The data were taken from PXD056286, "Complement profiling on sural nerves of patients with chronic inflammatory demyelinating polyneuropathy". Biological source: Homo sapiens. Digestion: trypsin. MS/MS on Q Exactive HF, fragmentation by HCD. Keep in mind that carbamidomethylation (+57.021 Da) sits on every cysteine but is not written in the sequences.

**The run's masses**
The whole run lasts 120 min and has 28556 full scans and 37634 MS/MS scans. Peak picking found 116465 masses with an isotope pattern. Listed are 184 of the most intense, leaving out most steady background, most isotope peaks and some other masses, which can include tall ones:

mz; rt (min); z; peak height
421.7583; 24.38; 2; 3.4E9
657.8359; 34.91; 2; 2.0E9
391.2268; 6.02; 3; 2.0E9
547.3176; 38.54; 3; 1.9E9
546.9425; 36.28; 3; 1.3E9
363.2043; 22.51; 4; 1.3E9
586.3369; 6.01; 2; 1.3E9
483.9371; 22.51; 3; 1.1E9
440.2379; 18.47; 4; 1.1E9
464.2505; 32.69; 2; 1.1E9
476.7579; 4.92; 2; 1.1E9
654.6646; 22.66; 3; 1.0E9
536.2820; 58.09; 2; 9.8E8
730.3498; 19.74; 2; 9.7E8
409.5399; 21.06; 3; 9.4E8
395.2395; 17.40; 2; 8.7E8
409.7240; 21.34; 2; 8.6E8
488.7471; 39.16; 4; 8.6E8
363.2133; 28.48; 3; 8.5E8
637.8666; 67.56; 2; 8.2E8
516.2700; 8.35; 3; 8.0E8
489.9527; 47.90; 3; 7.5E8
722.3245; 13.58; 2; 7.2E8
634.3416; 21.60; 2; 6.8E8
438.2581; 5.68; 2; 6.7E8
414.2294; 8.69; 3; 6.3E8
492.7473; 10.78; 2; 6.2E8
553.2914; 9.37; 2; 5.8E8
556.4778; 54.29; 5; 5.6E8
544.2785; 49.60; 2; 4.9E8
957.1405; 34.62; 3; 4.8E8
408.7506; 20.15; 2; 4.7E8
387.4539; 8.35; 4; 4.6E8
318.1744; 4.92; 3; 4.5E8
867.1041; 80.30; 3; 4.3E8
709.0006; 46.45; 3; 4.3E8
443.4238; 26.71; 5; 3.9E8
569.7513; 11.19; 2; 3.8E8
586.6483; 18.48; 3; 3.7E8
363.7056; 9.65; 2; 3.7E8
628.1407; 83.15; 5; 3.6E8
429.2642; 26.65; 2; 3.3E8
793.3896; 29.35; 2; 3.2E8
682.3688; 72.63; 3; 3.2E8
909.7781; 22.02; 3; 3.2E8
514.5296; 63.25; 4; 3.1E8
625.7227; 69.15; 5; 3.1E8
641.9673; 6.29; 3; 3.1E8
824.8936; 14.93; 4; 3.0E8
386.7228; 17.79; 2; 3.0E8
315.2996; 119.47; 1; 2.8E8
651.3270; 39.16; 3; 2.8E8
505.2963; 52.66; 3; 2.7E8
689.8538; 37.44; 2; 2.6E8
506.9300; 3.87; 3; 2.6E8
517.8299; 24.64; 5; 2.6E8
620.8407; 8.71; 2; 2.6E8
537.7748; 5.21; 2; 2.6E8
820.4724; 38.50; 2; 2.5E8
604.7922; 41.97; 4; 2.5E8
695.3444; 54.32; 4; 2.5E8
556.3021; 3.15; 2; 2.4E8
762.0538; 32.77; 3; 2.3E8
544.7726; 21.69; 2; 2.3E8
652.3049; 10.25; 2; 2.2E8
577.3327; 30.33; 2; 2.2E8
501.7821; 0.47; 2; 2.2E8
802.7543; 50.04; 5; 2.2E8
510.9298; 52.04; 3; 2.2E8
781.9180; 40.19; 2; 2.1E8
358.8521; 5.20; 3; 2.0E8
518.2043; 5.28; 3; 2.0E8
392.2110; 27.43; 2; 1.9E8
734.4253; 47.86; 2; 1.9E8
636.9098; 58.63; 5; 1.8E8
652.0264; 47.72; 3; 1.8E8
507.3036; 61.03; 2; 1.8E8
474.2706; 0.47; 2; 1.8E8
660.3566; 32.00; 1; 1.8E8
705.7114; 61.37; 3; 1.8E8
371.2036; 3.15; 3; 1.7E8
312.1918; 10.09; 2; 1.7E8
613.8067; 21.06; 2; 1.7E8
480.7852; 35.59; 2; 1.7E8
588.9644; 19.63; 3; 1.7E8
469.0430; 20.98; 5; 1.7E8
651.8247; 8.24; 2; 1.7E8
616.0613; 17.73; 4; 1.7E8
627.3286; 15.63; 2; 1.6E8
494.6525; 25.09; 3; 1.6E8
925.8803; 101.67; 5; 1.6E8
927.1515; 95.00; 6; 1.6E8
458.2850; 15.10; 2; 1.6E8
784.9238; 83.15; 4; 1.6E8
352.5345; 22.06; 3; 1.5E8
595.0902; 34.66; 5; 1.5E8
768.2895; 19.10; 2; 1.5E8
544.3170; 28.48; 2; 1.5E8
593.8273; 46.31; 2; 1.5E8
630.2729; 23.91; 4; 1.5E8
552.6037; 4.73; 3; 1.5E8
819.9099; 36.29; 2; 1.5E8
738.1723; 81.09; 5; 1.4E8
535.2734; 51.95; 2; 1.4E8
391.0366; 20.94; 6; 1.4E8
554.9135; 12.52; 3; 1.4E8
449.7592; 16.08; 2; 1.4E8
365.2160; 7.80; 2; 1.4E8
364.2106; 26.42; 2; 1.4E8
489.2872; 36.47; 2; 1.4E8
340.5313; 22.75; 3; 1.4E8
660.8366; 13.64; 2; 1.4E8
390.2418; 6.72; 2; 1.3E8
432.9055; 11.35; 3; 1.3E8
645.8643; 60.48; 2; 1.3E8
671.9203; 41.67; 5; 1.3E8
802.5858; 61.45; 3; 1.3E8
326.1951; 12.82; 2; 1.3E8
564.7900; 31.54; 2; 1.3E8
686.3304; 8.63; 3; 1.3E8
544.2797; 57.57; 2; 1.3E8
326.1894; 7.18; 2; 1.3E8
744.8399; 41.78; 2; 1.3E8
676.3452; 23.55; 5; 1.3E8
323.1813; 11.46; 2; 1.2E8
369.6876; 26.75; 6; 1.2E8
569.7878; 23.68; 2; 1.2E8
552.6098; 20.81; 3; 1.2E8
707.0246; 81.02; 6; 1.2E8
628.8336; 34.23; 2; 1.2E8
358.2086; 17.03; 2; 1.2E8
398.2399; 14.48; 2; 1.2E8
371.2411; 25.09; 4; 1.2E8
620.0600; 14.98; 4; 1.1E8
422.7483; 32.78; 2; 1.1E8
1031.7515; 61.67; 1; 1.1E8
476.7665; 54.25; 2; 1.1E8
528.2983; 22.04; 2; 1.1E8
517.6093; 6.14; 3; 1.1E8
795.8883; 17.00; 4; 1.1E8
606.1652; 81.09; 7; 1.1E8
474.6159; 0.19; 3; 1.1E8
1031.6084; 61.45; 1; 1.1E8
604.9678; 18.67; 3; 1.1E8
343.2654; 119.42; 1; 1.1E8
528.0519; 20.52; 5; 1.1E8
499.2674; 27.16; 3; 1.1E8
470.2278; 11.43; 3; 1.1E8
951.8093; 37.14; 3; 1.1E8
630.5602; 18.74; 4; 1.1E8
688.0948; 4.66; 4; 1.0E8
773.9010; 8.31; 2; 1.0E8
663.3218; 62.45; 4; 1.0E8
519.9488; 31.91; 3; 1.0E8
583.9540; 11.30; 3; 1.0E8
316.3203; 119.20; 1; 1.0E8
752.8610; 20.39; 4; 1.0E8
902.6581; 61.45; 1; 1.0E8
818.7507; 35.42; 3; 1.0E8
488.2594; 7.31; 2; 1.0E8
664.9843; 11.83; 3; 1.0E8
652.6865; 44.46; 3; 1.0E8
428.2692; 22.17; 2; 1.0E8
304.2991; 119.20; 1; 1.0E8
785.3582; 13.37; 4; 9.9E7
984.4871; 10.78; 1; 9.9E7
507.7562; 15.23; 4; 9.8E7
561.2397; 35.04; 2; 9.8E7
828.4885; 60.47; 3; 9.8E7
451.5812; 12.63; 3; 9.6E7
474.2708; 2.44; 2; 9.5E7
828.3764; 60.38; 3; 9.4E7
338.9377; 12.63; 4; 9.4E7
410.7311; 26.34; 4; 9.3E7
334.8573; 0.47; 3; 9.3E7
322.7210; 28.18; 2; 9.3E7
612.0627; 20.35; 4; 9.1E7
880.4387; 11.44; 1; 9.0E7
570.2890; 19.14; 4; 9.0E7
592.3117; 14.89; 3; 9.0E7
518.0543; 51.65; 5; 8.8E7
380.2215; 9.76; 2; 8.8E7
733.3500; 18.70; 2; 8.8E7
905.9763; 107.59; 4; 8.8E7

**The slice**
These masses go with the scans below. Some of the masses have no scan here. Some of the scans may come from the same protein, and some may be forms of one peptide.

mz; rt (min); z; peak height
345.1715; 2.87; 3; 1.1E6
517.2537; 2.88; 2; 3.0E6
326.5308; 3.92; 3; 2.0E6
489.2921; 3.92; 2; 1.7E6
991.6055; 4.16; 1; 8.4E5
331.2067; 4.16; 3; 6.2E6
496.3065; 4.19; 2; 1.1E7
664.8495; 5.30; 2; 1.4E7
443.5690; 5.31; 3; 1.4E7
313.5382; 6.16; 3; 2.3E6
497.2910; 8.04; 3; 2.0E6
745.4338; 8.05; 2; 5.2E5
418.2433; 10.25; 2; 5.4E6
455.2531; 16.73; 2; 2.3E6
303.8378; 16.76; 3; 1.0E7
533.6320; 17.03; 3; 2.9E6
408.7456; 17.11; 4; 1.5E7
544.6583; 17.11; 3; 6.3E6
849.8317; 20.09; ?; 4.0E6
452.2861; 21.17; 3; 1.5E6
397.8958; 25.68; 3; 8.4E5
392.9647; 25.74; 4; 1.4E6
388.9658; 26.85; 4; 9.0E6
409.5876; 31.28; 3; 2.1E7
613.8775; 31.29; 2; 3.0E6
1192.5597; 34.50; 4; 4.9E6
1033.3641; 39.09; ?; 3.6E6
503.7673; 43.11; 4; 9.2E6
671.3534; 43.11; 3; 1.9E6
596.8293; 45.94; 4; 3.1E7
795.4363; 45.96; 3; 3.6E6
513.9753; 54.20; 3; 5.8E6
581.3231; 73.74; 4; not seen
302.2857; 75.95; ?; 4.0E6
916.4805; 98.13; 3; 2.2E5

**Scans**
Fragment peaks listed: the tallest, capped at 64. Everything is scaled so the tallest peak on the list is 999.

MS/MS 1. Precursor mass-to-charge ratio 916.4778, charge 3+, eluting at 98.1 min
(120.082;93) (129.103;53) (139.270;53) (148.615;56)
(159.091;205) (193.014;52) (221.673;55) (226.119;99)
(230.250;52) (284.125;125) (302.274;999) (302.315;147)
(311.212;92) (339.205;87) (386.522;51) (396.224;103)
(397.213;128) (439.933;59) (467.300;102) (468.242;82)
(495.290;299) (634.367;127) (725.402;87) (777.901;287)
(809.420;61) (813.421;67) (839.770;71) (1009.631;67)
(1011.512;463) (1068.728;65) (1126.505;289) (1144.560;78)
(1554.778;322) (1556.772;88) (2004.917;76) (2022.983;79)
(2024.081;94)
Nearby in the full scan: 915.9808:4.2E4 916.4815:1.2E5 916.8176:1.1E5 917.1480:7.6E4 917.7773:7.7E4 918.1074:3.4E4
Peaks accounted for:
120.082: F immonium
226.119: int. PGA
284.125: int. PAD
339.205: int. PGAL
396.224: int. PGALG
468.242: int. PADLA
495.290: int. PGALGV
634.367: y5
725.402: b8
777.901: y13^2
813.421: y14^2
1011.512: y18^2
1554.778: y13
Possible identities:
1) MVPGALGVPADLAPVDVEFSFPKFSR with an M+1 precursor (tentative)

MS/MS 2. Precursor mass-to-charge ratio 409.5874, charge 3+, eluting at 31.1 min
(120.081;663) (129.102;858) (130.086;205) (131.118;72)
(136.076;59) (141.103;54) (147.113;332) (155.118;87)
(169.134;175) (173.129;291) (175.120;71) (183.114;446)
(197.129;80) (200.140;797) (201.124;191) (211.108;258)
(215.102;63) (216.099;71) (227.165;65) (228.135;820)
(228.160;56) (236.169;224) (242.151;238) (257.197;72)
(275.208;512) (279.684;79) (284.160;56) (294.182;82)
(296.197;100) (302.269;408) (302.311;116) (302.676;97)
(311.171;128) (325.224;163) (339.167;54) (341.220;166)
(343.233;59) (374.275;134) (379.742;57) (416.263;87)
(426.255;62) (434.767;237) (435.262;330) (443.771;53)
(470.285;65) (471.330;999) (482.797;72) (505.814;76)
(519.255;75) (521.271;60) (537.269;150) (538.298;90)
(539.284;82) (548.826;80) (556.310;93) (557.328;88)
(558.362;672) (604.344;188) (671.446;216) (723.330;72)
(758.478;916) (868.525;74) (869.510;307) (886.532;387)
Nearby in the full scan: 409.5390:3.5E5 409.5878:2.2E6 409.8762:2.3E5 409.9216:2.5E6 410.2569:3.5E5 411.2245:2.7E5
Peaks accounted for:
129.102: y1-18
130.086: y1-17
147.113: y1
169.134: int. PV-28
173.129: int. SL-28
183.114: int. SL-18
197.129: int. PV
200.140: a2
201.124: int. SL
211.108: b2-17
216.099: int. QS
228.135: b2
236.169: y4^2
242.151: int. IQ
257.197: y2-18
275.208: y2
279.684: y5^2
284.160: int. SPV
325.224: int. PVK
341.220: b3
374.275: y3
379.742: y7^2
434.767: y8-18^2
435.262: y8-17^2
443.771: y8^2
471.330: y4
538.298: b5-18
539.284: b5-17
548.826: y10-17^2
556.310: b5
558.362: y5
671.446: y6
758.478: y7
868.525: y8-18
869.510: y8-17
886.532: y8
Possible identities:
1) LNIQSLSPVKK (confident)

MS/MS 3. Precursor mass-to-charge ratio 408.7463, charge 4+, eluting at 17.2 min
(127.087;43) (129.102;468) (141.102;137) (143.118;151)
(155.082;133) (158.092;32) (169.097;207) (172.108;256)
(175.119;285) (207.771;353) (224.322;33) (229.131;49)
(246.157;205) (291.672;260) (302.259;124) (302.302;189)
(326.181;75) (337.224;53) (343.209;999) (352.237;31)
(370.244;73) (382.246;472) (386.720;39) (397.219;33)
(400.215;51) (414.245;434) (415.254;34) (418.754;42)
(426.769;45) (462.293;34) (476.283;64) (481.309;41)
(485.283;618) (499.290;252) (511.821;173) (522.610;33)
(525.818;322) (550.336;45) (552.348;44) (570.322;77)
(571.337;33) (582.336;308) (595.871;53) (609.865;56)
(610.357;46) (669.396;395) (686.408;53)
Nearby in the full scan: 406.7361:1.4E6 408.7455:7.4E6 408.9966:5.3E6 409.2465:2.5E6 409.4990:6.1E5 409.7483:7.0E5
Peaks accounted for:
127.087: int. GP-28
141.102: b3-18^2
143.118: a2
155.082: int. GP
158.092: y1-17
169.097: int. PA
172.108: y3^2
175.119: y1
229.131: y2-17
246.157: y2
291.672: y6^2
326.181: y3-17
343.209: y3
352.237: b4-18
370.244: b4
382.246: int. VKGP
397.219: y4-17
414.245: y4
418.754: b9-18^2
476.283: b10^2
485.283: y5
499.290: b5
525.818: b11^2
570.322: b6
582.336: y6
609.865: b13^2
669.396: b7
Possible identities:
1) GLKAEAVKGPVPAAPAR (confident)

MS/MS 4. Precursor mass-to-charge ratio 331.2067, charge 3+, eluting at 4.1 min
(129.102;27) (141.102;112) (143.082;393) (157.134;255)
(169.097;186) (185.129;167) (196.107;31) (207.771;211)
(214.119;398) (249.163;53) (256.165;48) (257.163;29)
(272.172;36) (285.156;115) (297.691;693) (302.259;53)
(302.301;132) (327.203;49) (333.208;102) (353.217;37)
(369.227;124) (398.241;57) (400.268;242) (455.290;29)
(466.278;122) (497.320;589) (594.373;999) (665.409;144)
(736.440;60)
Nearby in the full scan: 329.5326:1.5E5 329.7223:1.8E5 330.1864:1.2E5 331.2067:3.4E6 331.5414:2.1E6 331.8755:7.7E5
Peaks accounted for:
129.102: y1-18
141.102: int. AP-28
143.082: int. AA
157.134: a2
169.097: int. AP
185.129: b2
214.119: int. AAA
249.163: y4^2
256.165: b3
285.156: int. AAAA
297.691: y5^2
327.203: b4
333.208: y6^2
398.241: b5
400.268: y3
497.320: y4
594.373: y5
665.409: y6
736.440: y7
Possible identities:
1) LAAAAPPPRK (confident)

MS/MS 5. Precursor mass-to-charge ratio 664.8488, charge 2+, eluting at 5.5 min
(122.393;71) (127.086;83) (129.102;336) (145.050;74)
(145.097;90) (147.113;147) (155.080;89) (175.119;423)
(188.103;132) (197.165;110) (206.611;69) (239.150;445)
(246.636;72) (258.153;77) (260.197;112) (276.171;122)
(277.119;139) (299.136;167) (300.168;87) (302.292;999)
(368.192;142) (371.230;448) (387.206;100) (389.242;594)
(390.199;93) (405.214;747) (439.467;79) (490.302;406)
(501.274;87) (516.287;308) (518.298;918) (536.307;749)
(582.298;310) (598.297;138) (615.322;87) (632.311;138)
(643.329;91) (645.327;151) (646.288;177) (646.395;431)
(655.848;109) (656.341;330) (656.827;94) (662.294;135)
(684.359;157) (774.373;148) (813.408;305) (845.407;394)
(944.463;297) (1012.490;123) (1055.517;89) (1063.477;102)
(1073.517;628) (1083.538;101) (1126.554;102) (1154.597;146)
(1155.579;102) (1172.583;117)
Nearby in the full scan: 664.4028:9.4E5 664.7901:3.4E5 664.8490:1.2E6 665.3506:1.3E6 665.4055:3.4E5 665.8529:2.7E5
Peaks accounted for:
175.119: y1
239.150: b2-17
300.168: y3-17
368.192: b3-17
516.287: y5
615.322: y11^2
645.327: y6
655.848: p-18^2
656.341: p-17^2
684.359: b6
774.373: y7
813.408: b7
845.407: y8
944.463: y9
1012.490: b9
1055.517: y10-18
1073.517: y10
1083.538: b10
1154.597: b11
Possible identities:
1) VREVAEEAQAAR (confident)

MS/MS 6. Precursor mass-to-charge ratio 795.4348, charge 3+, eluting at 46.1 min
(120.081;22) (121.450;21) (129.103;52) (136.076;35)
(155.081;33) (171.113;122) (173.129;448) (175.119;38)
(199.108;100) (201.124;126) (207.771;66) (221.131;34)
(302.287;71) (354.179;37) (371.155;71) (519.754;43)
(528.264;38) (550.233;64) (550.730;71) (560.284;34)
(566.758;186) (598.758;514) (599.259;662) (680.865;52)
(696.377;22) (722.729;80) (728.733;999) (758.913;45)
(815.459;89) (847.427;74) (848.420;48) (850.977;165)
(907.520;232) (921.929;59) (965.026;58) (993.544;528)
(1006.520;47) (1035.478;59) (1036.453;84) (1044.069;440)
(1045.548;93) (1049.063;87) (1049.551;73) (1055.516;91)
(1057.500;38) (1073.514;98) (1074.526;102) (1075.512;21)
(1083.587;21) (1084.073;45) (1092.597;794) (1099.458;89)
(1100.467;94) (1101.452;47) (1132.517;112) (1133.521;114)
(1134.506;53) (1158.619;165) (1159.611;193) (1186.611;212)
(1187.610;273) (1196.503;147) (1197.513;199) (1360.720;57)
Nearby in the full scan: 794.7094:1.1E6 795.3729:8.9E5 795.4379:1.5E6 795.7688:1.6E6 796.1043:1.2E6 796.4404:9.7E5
Peaks accounted for:
136.076: Y immonium
173.129: a2
175.119: y1
201.124: b2
371.155: int. PTGD
680.865: y13^2
696.377: y20^3
728.733: y21^3
758.913: y14^2
815.459: y15^2
850.977: y16^2
907.520: y17^2
965.026: y18^2
993.544: y19^2
1044.069: y20^2
1083.587: y21-18^2
1084.073: y21-17^2
1092.597: y21^2
1360.720: y13
Possible identities:
1) TVPTGDLALRPGTVSGYEIKGPR (confident)

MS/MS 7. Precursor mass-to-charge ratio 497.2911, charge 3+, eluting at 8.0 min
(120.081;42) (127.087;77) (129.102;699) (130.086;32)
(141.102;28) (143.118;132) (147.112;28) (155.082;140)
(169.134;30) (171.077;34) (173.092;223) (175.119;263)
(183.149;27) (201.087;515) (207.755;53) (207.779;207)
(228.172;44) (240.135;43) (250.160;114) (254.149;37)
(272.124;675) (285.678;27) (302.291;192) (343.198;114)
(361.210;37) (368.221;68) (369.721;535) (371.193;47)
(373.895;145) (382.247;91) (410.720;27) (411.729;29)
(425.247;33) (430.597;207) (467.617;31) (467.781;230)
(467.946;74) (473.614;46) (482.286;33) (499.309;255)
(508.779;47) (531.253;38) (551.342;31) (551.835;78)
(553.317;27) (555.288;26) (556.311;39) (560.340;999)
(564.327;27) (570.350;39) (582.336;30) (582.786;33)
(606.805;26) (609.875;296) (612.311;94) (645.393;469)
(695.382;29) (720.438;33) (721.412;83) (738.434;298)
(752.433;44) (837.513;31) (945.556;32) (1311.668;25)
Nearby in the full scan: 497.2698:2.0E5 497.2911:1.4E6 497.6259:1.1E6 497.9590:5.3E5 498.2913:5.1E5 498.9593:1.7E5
Peaks accounted for:
127.087: int. GP-28
155.082: int. GP
173.092: a2
175.119: y1
201.087: b2
228.172: int. VK
240.135: int. PAA
250.160: y4^2
254.149: int. GPV
272.124: b3
285.678: y5^2
343.198: a4
361.210: y7-17^2
369.721: y7^2
371.193: b4
382.247: int. VKGP
425.247: b9^2
430.597: y13^3
467.781: y9^2
473.614: y14^3
482.286: y4-17
499.309: y4
551.835: y11-17^2
553.317: y5-17
556.311: b6
560.340: y11^2
564.327: int. PAAPAR
570.350: y5
609.875: y12^2
645.393: y13^2
721.412: y7-17
738.434: y7
752.433: b8
837.513: y8
Possible identities:
1) AEAVKGPVPAAPARR (confident)

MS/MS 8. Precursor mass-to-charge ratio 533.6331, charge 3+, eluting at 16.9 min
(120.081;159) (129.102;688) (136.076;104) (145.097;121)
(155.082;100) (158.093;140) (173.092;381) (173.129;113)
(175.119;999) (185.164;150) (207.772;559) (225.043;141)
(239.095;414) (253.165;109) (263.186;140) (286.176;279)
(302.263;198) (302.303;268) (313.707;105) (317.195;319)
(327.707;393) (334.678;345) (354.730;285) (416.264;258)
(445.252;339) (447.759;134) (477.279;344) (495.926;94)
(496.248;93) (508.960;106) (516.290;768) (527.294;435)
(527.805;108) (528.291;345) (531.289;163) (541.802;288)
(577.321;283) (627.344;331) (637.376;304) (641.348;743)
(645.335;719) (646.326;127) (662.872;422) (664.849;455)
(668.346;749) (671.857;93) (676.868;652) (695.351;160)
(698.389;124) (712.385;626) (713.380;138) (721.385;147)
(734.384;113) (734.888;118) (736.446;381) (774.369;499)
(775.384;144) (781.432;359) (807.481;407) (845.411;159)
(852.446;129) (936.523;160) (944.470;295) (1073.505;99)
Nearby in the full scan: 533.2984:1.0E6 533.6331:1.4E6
Peaks accounted for:
158.093: y1-17
175.119: y1
253.165: b2-17
263.186: b4^2
317.195: y3
327.707: b5^2
445.252: y4
477.279: b8^2
516.290: y5
527.294: p-18^3
541.802: b9^2
577.321: b10^2
637.376: b5-17
641.348: b11^2
645.335: y6
664.849: y12^2
676.868: b12^2
712.385: b13^2
734.384: y13-17^2
734.888: y13-17^2 isotope
736.446: b6-17
774.369: y7
807.481: b7-17
845.411: y8
936.523: b8-17
944.470: y9
Possible identities:
1) LRVREVAEEAQAAR with an M+1 precursor (confident)

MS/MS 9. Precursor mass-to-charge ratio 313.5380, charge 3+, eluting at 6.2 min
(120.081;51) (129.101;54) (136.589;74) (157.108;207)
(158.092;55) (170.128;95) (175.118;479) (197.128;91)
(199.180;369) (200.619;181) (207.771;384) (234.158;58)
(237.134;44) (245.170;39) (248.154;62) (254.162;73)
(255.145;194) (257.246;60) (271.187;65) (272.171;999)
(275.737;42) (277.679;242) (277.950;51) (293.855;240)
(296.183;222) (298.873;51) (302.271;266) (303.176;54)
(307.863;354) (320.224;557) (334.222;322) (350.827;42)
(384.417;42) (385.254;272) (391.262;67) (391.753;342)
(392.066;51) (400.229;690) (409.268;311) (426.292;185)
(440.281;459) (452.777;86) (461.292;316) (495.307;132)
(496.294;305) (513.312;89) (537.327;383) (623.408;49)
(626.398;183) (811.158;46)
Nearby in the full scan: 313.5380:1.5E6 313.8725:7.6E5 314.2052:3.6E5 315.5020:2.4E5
Peaks accounted for:
136.589: y2^2
157.108: b2^2
158.092: y1-17
175.118: y1
254.162: y2-18
255.145: y2-17
272.171: y2
277.679: b4^2
296.183: b2-17
307.863: p-17^3
334.222: b5^2
385.254: y3
391.753: y6^2
409.268: b3-17
426.292: b3
513.312: y4
537.327: b4-17
626.398: y5
Possible identities:
1) RRLQLPR (confident)

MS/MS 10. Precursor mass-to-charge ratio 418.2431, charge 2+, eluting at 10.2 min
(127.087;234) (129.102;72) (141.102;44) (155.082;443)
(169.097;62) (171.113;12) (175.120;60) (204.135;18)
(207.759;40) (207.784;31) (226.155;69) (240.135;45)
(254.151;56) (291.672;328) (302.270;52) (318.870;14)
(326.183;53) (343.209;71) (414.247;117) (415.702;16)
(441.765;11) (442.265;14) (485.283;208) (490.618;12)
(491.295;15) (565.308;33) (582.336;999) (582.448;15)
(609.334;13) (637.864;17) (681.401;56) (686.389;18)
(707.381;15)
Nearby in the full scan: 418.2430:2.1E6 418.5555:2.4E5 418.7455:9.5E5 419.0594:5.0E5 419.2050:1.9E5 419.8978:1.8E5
Compared with scan 3, the neutral mass is about 796.48 Da lighter. Shared peaks include that scan's y1, y3, y4, y5, y6 and y6^2.
Peaks accounted for:
127.087: a2
141.102: int. PA-28
155.082: b2
169.097: int. PA
175.120: y1
226.155: a3
240.135: int. PAA
254.151: b3
291.672: y6^2
326.183: y3-17
343.209: y3
414.247: y4
485.283: y5
565.308: y6-17
582.336: y6
681.401: y7
Possible identities:
1) GPVPAAPAR (confident)

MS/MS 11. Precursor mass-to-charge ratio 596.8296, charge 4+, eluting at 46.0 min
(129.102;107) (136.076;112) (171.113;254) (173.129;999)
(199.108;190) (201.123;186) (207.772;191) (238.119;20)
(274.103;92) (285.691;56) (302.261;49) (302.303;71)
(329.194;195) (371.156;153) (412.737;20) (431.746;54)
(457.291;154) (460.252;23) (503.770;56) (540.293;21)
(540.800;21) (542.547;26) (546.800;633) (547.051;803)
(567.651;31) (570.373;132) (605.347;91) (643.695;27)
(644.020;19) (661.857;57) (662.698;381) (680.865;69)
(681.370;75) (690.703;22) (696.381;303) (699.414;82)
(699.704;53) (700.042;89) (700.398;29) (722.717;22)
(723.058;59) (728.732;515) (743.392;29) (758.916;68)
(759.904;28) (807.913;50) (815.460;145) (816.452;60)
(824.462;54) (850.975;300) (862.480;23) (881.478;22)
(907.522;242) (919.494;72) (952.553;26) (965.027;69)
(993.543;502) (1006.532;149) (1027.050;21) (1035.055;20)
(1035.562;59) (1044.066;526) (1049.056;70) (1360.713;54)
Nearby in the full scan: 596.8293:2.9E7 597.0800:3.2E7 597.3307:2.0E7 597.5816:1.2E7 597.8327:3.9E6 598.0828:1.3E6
Same neutral mass as scan 6, in a different charge state and at about the same time. Shared peaks include scan 6's y15^2, y16^2, y17^2, y18^2, y19^2, y20^2, y20^3 and y21^3.
Peaks accounted for:
136.076: Y immonium
171.113: int. PT-28
173.129: a2
199.108: int. PT
201.123: b2
274.103: int. TGD
285.691: y5^2
329.194: y3
371.156: int. PTGD
431.746: y7^2
457.291: y4
460.252: y8^2
503.770: y9^2
546.800: y21^4
547.051: y21^4 isotope
567.651: y16^3
570.373: y5
605.347: y17^3
643.695: y18^3
662.698: y19^3
680.865: y13^2
681.370: b14-17^2
696.381: y20^3
699.414: y6
728.732: y21^3
758.916: y14^2
815.460: y15^2
850.975: y16^2
862.480: y7
907.522: y17^2
919.494: y8
965.027: y18^2
993.543: y19^2
1006.532: y9
1035.055: y20-18^2
1035.562: y20-17^2
1044.066: y20^2
1360.713: y13
Possible identities:
1) TVPTGDLALRPGTVSGYEIKGPR (confident)

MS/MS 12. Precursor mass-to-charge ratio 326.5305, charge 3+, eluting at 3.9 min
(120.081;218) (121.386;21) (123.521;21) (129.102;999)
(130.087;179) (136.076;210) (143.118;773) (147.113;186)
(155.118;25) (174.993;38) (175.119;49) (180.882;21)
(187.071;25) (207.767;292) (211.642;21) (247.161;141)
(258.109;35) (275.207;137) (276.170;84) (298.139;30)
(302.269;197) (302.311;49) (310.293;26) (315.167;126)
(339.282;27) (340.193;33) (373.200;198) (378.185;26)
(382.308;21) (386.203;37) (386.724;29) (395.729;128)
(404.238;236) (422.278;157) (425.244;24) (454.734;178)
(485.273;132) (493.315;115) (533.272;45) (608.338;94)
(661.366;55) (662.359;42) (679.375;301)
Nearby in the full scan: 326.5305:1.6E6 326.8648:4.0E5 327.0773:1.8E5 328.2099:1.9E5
Peaks accounted for:
120.081: F immonium
129.102: b2^2
130.087: y1-17
147.113: y1
211.642: y3^2
275.207: y2
422.278: y3
425.244: y7^2
Possible identities:
1) KKPSDFKK (confident)

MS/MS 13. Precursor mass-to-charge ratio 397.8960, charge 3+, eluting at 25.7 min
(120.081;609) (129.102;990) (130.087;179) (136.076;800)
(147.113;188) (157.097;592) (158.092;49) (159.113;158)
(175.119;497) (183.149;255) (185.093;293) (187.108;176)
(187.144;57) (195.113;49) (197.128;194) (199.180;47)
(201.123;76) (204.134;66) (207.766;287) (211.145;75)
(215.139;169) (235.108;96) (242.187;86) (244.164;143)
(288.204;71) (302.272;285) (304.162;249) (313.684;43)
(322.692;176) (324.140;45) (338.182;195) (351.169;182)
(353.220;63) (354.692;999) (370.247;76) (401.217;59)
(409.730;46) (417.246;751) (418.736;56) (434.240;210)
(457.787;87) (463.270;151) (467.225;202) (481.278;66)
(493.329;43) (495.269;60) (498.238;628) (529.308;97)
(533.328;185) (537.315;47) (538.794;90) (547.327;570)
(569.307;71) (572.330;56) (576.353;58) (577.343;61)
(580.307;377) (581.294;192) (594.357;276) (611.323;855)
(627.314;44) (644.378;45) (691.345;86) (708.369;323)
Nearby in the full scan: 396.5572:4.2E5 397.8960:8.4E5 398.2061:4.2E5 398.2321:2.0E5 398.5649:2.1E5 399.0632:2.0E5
Peaks accounted for:
136.076: Y immonium
158.092: y1-17
175.119: y1
242.187: b2
288.204: y2
354.692: y5^2
417.246: y3
580.307: y4
594.357: b5-18
691.345: y5-17
708.369: y5
Possible identities:
1) KLIEQYELR (confident)

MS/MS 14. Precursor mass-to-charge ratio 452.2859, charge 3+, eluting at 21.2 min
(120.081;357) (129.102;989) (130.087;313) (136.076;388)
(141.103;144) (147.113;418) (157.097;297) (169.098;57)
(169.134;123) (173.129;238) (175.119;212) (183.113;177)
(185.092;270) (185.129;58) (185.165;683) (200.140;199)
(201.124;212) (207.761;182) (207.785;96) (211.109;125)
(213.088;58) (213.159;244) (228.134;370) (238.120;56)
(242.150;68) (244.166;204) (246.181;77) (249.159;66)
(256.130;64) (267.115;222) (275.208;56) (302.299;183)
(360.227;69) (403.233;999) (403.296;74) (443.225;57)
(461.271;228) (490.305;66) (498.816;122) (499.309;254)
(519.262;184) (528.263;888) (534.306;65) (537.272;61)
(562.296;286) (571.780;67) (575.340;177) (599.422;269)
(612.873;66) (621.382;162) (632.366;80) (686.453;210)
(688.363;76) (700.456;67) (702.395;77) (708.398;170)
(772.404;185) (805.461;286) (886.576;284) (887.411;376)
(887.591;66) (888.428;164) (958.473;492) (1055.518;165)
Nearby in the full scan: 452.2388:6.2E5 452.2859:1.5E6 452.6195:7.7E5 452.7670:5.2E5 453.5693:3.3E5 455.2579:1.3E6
Against scan 2, the neutral mass is about 128.10 Da heavier. Recurring here: that scan's b2, y1 and y2. Shifted by that mass: scan 2's y4 to 599.422 (y5 here), y5 to 686.453 (y6 here), y7 to 886.576 (y8 here).
Peaks accounted for:
129.102: y1-18
130.087: y1-17
147.113: y1
200.140: a2
211.109: b2-17
228.134: b2
275.208: y2
403.296: y3
443.225: int. NIQS
498.816: y9-18^2
499.309: y9-17^2
599.422: y5
612.873: y11-17^2
621.382: y11^2
686.453: y6
886.576: y8
Possible identities:
1) LNIQSLSPVKKK (confident)

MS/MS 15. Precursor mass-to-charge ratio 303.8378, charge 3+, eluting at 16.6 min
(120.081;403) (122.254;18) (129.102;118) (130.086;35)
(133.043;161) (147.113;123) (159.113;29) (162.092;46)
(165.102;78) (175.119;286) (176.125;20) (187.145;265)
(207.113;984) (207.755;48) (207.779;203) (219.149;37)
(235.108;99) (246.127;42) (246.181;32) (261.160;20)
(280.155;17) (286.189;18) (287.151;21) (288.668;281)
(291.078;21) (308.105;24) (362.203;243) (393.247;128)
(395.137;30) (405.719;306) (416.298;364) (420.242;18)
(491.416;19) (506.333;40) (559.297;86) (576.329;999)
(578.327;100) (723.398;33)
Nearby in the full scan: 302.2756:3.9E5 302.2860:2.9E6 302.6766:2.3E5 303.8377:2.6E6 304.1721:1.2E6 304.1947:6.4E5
Peaks accounted for:
120.081: F immonium
133.043: C(cam) immonium
159.113: a2
175.119: y1
207.113: int. SF-28
235.108: int. SF
280.155: y4-17^2
286.189: y2-17
288.668: y4^2
308.105: int. FC
362.203: y5^2
395.137: int. SFC
405.719: y6^2
416.298: y3
559.297: y4-17
576.329: y4
723.398: y5
Possible identities:
1) VSFCLKR (confident)

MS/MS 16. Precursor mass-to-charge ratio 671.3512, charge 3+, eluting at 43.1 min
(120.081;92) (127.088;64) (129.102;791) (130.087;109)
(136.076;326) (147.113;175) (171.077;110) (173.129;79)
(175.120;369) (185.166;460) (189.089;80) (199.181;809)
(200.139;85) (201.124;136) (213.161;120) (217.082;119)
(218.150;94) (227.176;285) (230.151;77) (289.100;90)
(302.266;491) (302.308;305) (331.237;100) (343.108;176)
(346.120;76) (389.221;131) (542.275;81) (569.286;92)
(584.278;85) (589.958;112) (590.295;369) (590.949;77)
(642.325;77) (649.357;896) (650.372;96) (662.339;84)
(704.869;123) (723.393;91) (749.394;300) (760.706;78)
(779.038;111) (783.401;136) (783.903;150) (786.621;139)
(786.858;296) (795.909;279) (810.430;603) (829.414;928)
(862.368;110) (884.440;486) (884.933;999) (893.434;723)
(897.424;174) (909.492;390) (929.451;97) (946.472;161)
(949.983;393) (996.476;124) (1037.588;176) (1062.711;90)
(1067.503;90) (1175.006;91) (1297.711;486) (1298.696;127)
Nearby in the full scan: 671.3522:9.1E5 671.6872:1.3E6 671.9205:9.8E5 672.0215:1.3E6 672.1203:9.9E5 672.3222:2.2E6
Peaks accounted for:
120.081: F immonium
136.076: Y immonium
175.120: y1
199.181: a2
200.139: y3-17^2
227.176: b2
389.221: int. PYK
569.286: b5-17
649.357: y10^2
704.869: y11-18^2
723.393: y5
749.394: y12^2
810.430: y6
829.414: y13^2
884.440: y14-18^2
884.933: y14-17^2
893.434: y14^2
909.492: y7
949.983: y15^2
1037.588: y8
1297.711: y10
Possible identities:
1) LLQCAEPYKVSFCLKR (confident)

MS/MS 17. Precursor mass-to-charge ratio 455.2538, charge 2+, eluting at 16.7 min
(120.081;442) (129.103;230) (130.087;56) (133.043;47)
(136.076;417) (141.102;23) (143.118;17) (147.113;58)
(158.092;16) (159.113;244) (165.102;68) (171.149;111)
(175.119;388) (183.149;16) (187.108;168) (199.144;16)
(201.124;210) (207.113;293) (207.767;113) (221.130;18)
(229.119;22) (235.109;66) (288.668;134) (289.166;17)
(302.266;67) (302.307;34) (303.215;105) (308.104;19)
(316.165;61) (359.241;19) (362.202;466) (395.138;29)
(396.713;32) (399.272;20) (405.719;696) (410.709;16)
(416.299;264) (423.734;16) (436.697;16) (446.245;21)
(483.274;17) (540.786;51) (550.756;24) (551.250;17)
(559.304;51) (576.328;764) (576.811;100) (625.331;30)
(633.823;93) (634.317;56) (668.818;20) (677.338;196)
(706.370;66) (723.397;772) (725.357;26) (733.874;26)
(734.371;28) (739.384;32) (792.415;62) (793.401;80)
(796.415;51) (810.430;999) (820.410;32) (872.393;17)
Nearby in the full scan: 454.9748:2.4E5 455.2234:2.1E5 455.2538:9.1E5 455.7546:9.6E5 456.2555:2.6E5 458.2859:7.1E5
Same neutral mass as scan 15, at another charge and at about the same time. The peaks in common include scan 15's y1, y3, y4, y4^2, y5, y5^2 and y6^2.
Peaks accounted for:
120.081: F immonium
133.043: C(cam) immonium
158.092: y1-17
159.113: a2
175.119: y1
187.108: b2
207.113: int. SF-28
235.109: int. SF
288.668: y4^2
303.215: y2
316.165: b3-18
362.202: y5^2
395.138: int. SFC
396.713: y6-18^2
399.272: y3-17
405.719: y6^2
416.299: y3
446.245: p-18^2
559.304: y4-17
576.328: y4
706.370: y5-17
723.397: y5
792.415: y6-18
793.401: y6-17
810.430: y6
Possible identities:
1) VSFCLKR (confident)

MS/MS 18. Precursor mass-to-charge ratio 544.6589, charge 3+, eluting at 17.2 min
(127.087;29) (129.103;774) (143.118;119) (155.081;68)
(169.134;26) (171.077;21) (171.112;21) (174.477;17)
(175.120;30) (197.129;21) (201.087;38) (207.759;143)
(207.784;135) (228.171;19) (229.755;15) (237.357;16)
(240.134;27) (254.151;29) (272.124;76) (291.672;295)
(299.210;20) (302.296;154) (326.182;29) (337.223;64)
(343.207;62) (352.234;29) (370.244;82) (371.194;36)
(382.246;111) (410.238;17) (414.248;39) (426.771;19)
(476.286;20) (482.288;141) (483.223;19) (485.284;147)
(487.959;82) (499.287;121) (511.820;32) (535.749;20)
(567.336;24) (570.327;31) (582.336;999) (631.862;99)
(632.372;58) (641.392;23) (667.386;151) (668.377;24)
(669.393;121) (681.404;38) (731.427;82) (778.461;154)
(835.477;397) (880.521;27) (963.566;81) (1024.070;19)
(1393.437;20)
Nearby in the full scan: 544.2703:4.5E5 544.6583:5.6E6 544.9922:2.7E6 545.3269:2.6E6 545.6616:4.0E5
The same neutral mass as scan 3, in a different charge state and at about the same time. Recurring here: scan 3's b7, b10^2, y1, y3, y4, y5, y6 and y6^2.
Peaks accounted for:
127.087: int. GP-28
143.118: a2
155.081: int. GP
169.134: int. PV-28
171.112: b2
175.120: y1
197.129: int. PV
201.087: int. AE
228.171: int. VK
240.134: int. PAA
254.151: int. GPV
272.124: int. AEA
291.672: y6^2
299.210: b3
326.182: y3-17
343.207: y3
352.234: b4-18
370.244: b4
371.194: int. AEAV
382.246: int. VKGP
414.248: y4
476.286: b10^2
482.288: y10^2
485.284: y5
487.959: y15^3
499.287: b5
567.336: y12^2
570.327: b6
582.336: y6
631.862: y13^2
667.386: y14^2
669.393: b7
681.404: y7
731.427: y15^2
778.461: y8
835.477: y9
963.566: y10
Possible identities:
1) GLKAEAVKGPVPAAPAR (confident)

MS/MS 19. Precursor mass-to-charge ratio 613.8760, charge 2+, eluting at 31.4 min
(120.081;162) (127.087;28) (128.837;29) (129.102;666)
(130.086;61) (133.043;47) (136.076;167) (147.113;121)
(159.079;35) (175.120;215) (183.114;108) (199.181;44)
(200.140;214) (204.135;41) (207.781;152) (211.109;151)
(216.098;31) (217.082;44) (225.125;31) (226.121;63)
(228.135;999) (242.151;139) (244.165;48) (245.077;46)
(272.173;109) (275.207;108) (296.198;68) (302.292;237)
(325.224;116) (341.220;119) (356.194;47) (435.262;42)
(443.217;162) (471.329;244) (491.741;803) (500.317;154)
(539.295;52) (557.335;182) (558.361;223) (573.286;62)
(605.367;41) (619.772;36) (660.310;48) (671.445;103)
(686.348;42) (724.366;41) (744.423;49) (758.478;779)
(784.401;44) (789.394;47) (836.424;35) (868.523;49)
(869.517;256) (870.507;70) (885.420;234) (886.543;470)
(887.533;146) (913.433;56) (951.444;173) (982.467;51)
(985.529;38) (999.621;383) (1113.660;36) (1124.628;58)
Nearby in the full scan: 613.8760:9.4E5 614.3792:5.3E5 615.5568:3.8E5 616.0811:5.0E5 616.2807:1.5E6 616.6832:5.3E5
Same neutral mass as scan 2, at another charge and at about the same time. The peaks in common include that scan's b3, y1, y2, y4, y5, y6, y7 and y8.
Peaks accounted for:
129.102: y1-18
130.086: y1-17
147.113: y1
200.140: a2
211.109: b2-17
216.098: int. QS
228.135: b2
242.151: int. IQ
275.207: y2
325.224: int. PVK
341.220: b3
356.194: int. NIQ
435.262: y8-17^2
471.329: y4
500.317: y9^2
557.335: y10^2
558.361: y5
605.367: p-17^2
671.445: y6
758.478: y7
868.523: y8-18
869.517: y8-17
886.543: y8
999.621: y9
1113.660: y10
Possible identities:
1) LNIQSLSPVKK (confident)

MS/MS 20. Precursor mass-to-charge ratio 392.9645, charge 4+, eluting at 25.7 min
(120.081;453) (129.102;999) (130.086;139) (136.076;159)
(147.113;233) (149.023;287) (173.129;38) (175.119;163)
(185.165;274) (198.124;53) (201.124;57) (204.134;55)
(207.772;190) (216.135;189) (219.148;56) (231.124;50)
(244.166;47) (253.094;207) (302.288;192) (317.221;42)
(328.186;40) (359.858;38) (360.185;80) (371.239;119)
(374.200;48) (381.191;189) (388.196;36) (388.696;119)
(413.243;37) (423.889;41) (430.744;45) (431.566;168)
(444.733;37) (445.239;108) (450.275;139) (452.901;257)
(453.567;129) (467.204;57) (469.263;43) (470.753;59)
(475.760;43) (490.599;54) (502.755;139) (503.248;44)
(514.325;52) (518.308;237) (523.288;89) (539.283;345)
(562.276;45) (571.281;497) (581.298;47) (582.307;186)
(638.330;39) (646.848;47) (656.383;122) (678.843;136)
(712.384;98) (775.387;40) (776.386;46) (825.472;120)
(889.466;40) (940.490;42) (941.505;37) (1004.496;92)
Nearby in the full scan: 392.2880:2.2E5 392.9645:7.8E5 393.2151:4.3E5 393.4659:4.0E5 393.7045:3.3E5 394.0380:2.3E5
Peaks accounted for:
120.081: F immonium
175.119: y1
185.165: a2
328.186: y5-64^2
360.185: y5^2
371.239: y3-64
381.191: y9^3
388.696: y6^2
423.889: y10^3
445.239: y7^2
452.901: y11^3
470.753: y8-64^2
490.599: y12^3
502.755: y8^2
518.308: y4-64
539.283: y9-64^2
562.276: y9-18^2
571.281: y9^2
582.307: y4
646.848: y11-64^2
678.843: y11^2
712.384: y6-64
776.386: y6
825.472: y7-64
889.466: y7
1004.496: y8
Possible identities:
1) VISKHDLGHFM(+15.99)LR (confident)

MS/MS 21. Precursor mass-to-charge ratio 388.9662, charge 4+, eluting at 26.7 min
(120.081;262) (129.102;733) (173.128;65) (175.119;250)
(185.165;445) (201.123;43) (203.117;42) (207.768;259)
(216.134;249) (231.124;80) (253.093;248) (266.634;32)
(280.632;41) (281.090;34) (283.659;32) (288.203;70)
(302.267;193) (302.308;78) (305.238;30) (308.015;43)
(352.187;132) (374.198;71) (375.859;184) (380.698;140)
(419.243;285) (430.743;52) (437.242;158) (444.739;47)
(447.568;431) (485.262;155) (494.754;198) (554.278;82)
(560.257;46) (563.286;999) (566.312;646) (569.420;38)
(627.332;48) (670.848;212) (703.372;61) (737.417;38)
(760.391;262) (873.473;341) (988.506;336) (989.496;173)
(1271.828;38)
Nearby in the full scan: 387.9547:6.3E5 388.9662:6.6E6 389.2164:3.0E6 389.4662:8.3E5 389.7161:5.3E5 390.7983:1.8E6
Against scan 20, this peptide measures about 15.99 Da lighter. The peaks in common include that scan's y1. Shifted by that mass, divided by the ion's charge: that scan's y4 to 566.312, y5^2 to 352.187, y6 to 760.391, y6^2 to 380.698, y7 to 873.473.
Peaks accounted for:
120.081: F immonium
173.128: int. IS-28
175.119: y1
185.165: a2
201.123: int. IS
216.134: int. SK
253.093: int. HD
283.659: y4^2
288.203: y2
352.187: y5^2
375.859: y9^3
380.698: y6^2
419.243: y3
437.242: y7^2
447.568: y11^3
485.262: y12^3
494.754: y8^2
554.278: y9-18^2
563.286: y9^2
566.312: y4
627.332: y10^2
670.848: y11^2
703.372: y5
760.391: y6
873.473: y7
988.506: y8
Possible identities:
1) VISKHDLGHFMLR (confident)

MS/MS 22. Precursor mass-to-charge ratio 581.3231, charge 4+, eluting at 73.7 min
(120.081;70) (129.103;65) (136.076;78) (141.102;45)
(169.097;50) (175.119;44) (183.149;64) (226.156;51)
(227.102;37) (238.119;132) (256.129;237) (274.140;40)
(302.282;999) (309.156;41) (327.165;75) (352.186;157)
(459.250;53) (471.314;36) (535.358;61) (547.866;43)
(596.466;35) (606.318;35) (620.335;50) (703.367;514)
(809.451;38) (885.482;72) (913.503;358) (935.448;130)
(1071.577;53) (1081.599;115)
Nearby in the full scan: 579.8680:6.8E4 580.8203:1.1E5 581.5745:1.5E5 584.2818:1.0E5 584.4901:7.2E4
Peaks accounted for:
120.081: F immonium
141.102: int. PA-28
169.097: int. PA
175.119: y1
226.156: int. PK
256.129: b3-18
274.140: b3
327.165: int. PASA
352.186: y5^2
459.250: y3
535.358: int. PKLPV
606.318: y4
620.335: y11^2
703.367: y5
809.451: b16^2
885.482: b8
913.503: y7
1071.577: y9
1081.599: b10
Possible identities:
1) SSVLCPKLPVPASAPIPFFHR with an M+2 precursor (fairly confident)

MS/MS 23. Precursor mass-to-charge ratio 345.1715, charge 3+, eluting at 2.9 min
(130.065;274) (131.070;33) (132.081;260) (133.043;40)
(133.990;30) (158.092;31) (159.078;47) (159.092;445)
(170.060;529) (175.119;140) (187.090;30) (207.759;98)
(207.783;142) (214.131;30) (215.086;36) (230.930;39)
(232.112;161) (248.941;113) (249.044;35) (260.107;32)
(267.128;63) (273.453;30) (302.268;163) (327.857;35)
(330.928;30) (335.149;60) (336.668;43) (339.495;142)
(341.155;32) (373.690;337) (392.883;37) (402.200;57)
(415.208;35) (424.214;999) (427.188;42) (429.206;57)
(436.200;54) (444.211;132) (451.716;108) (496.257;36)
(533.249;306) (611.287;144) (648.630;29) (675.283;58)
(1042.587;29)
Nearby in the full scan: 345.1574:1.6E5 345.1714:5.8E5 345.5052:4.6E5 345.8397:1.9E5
Peaks accounted for:
133.043: C(cam) immonium
158.092: y1-17
159.078: int. TG
159.092: W immonium
175.119: y1
214.131: int. GR
267.128: y4^2
335.149: y2
336.668: y5-17^2
339.495: p-17^3
373.690: y6^2
415.208: y7-18^2
424.214: y7^2
436.200: y3
533.249: y4
Possible identities:
1) WTGRPTCR (confident)

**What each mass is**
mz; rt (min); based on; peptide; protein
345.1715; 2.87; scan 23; WTGRPTCR; CFH
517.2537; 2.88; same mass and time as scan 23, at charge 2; WTGRPTCR; CFH
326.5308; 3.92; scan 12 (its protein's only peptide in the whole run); KKPSDFKK; ATRX (rests on one peptide)
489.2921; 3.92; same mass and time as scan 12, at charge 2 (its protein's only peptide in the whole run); KKPSDFKK; ATRX (rests on one peptide)
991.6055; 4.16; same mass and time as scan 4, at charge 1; LAAAAPPPRK; PRX
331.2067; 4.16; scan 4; LAAAAPPPRK; PRX
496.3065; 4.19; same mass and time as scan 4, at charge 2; LAAAAPPPRK; PRX
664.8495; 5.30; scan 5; VREVAEEAQAAR; PRX
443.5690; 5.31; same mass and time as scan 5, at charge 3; VREVAEEAQAAR; PRX
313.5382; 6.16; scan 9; RRLQLPR; PRX
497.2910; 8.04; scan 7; AEAVKGPVPAAPARR; PRX
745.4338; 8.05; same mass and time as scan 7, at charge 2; AEAVKGPVPAAPARR; PRX
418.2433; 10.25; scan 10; GPVPAAPAR; PRX
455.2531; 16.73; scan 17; VSFCLKR; PRX
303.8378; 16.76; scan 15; VSFCLKR; PRX
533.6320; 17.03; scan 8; LRVREVAEEAQAAR with an M+1 precursor; PRX
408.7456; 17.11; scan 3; GLKAEAVKGPVPAAPAR; PRX
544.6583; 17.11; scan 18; GLKAEAVKGPVPAAPAR; PRX
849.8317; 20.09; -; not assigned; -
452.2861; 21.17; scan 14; LNIQSLSPVKKK; PRX
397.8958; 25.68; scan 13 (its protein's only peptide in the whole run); KLIEQYELR; TXLNA (rests on one peptide)
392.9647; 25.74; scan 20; VISKHDLGHFM(+15.99)LR; BLVRB
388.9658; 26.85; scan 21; VISKHDLGHFMLR; BLVRB
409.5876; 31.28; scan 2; LNIQSLSPVKK; PRX
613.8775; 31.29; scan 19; LNIQSLSPVKK; PRX
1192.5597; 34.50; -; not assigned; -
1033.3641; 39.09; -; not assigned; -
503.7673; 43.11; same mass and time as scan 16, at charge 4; LLQCAEPYKVSFCLKR; PRX
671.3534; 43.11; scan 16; LLQCAEPYKVSFCLKR; PRX
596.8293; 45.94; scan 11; TVPTGDLALRPGTVSGYEIKGPR; PRX
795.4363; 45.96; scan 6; TVPTGDLALRPGTVSGYEIKGPR; PRX
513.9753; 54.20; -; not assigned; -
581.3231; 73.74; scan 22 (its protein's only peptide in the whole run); SSVLCPKLPVPASAPIPFFHR with an M+2 precursor; SLC44A1 (rests on one peptide)
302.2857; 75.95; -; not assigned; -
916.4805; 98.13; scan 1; MVPGALGVPADLAPVDVEFSFPKFSR with an M+1 precursor (uncertain); PRX, if the peptide is right

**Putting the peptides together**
- Scans 2, 3, 4, 5, 6, 7, 8, 9, 10, 11, 14, 15, 16, 17, 18 and 19: 12 peptides of Periaxin (PRX, Q9BXM0). These scans cover residues 83-121, 127-138 and 169-216 of its 1461 residues. Scan 1 may belong here too.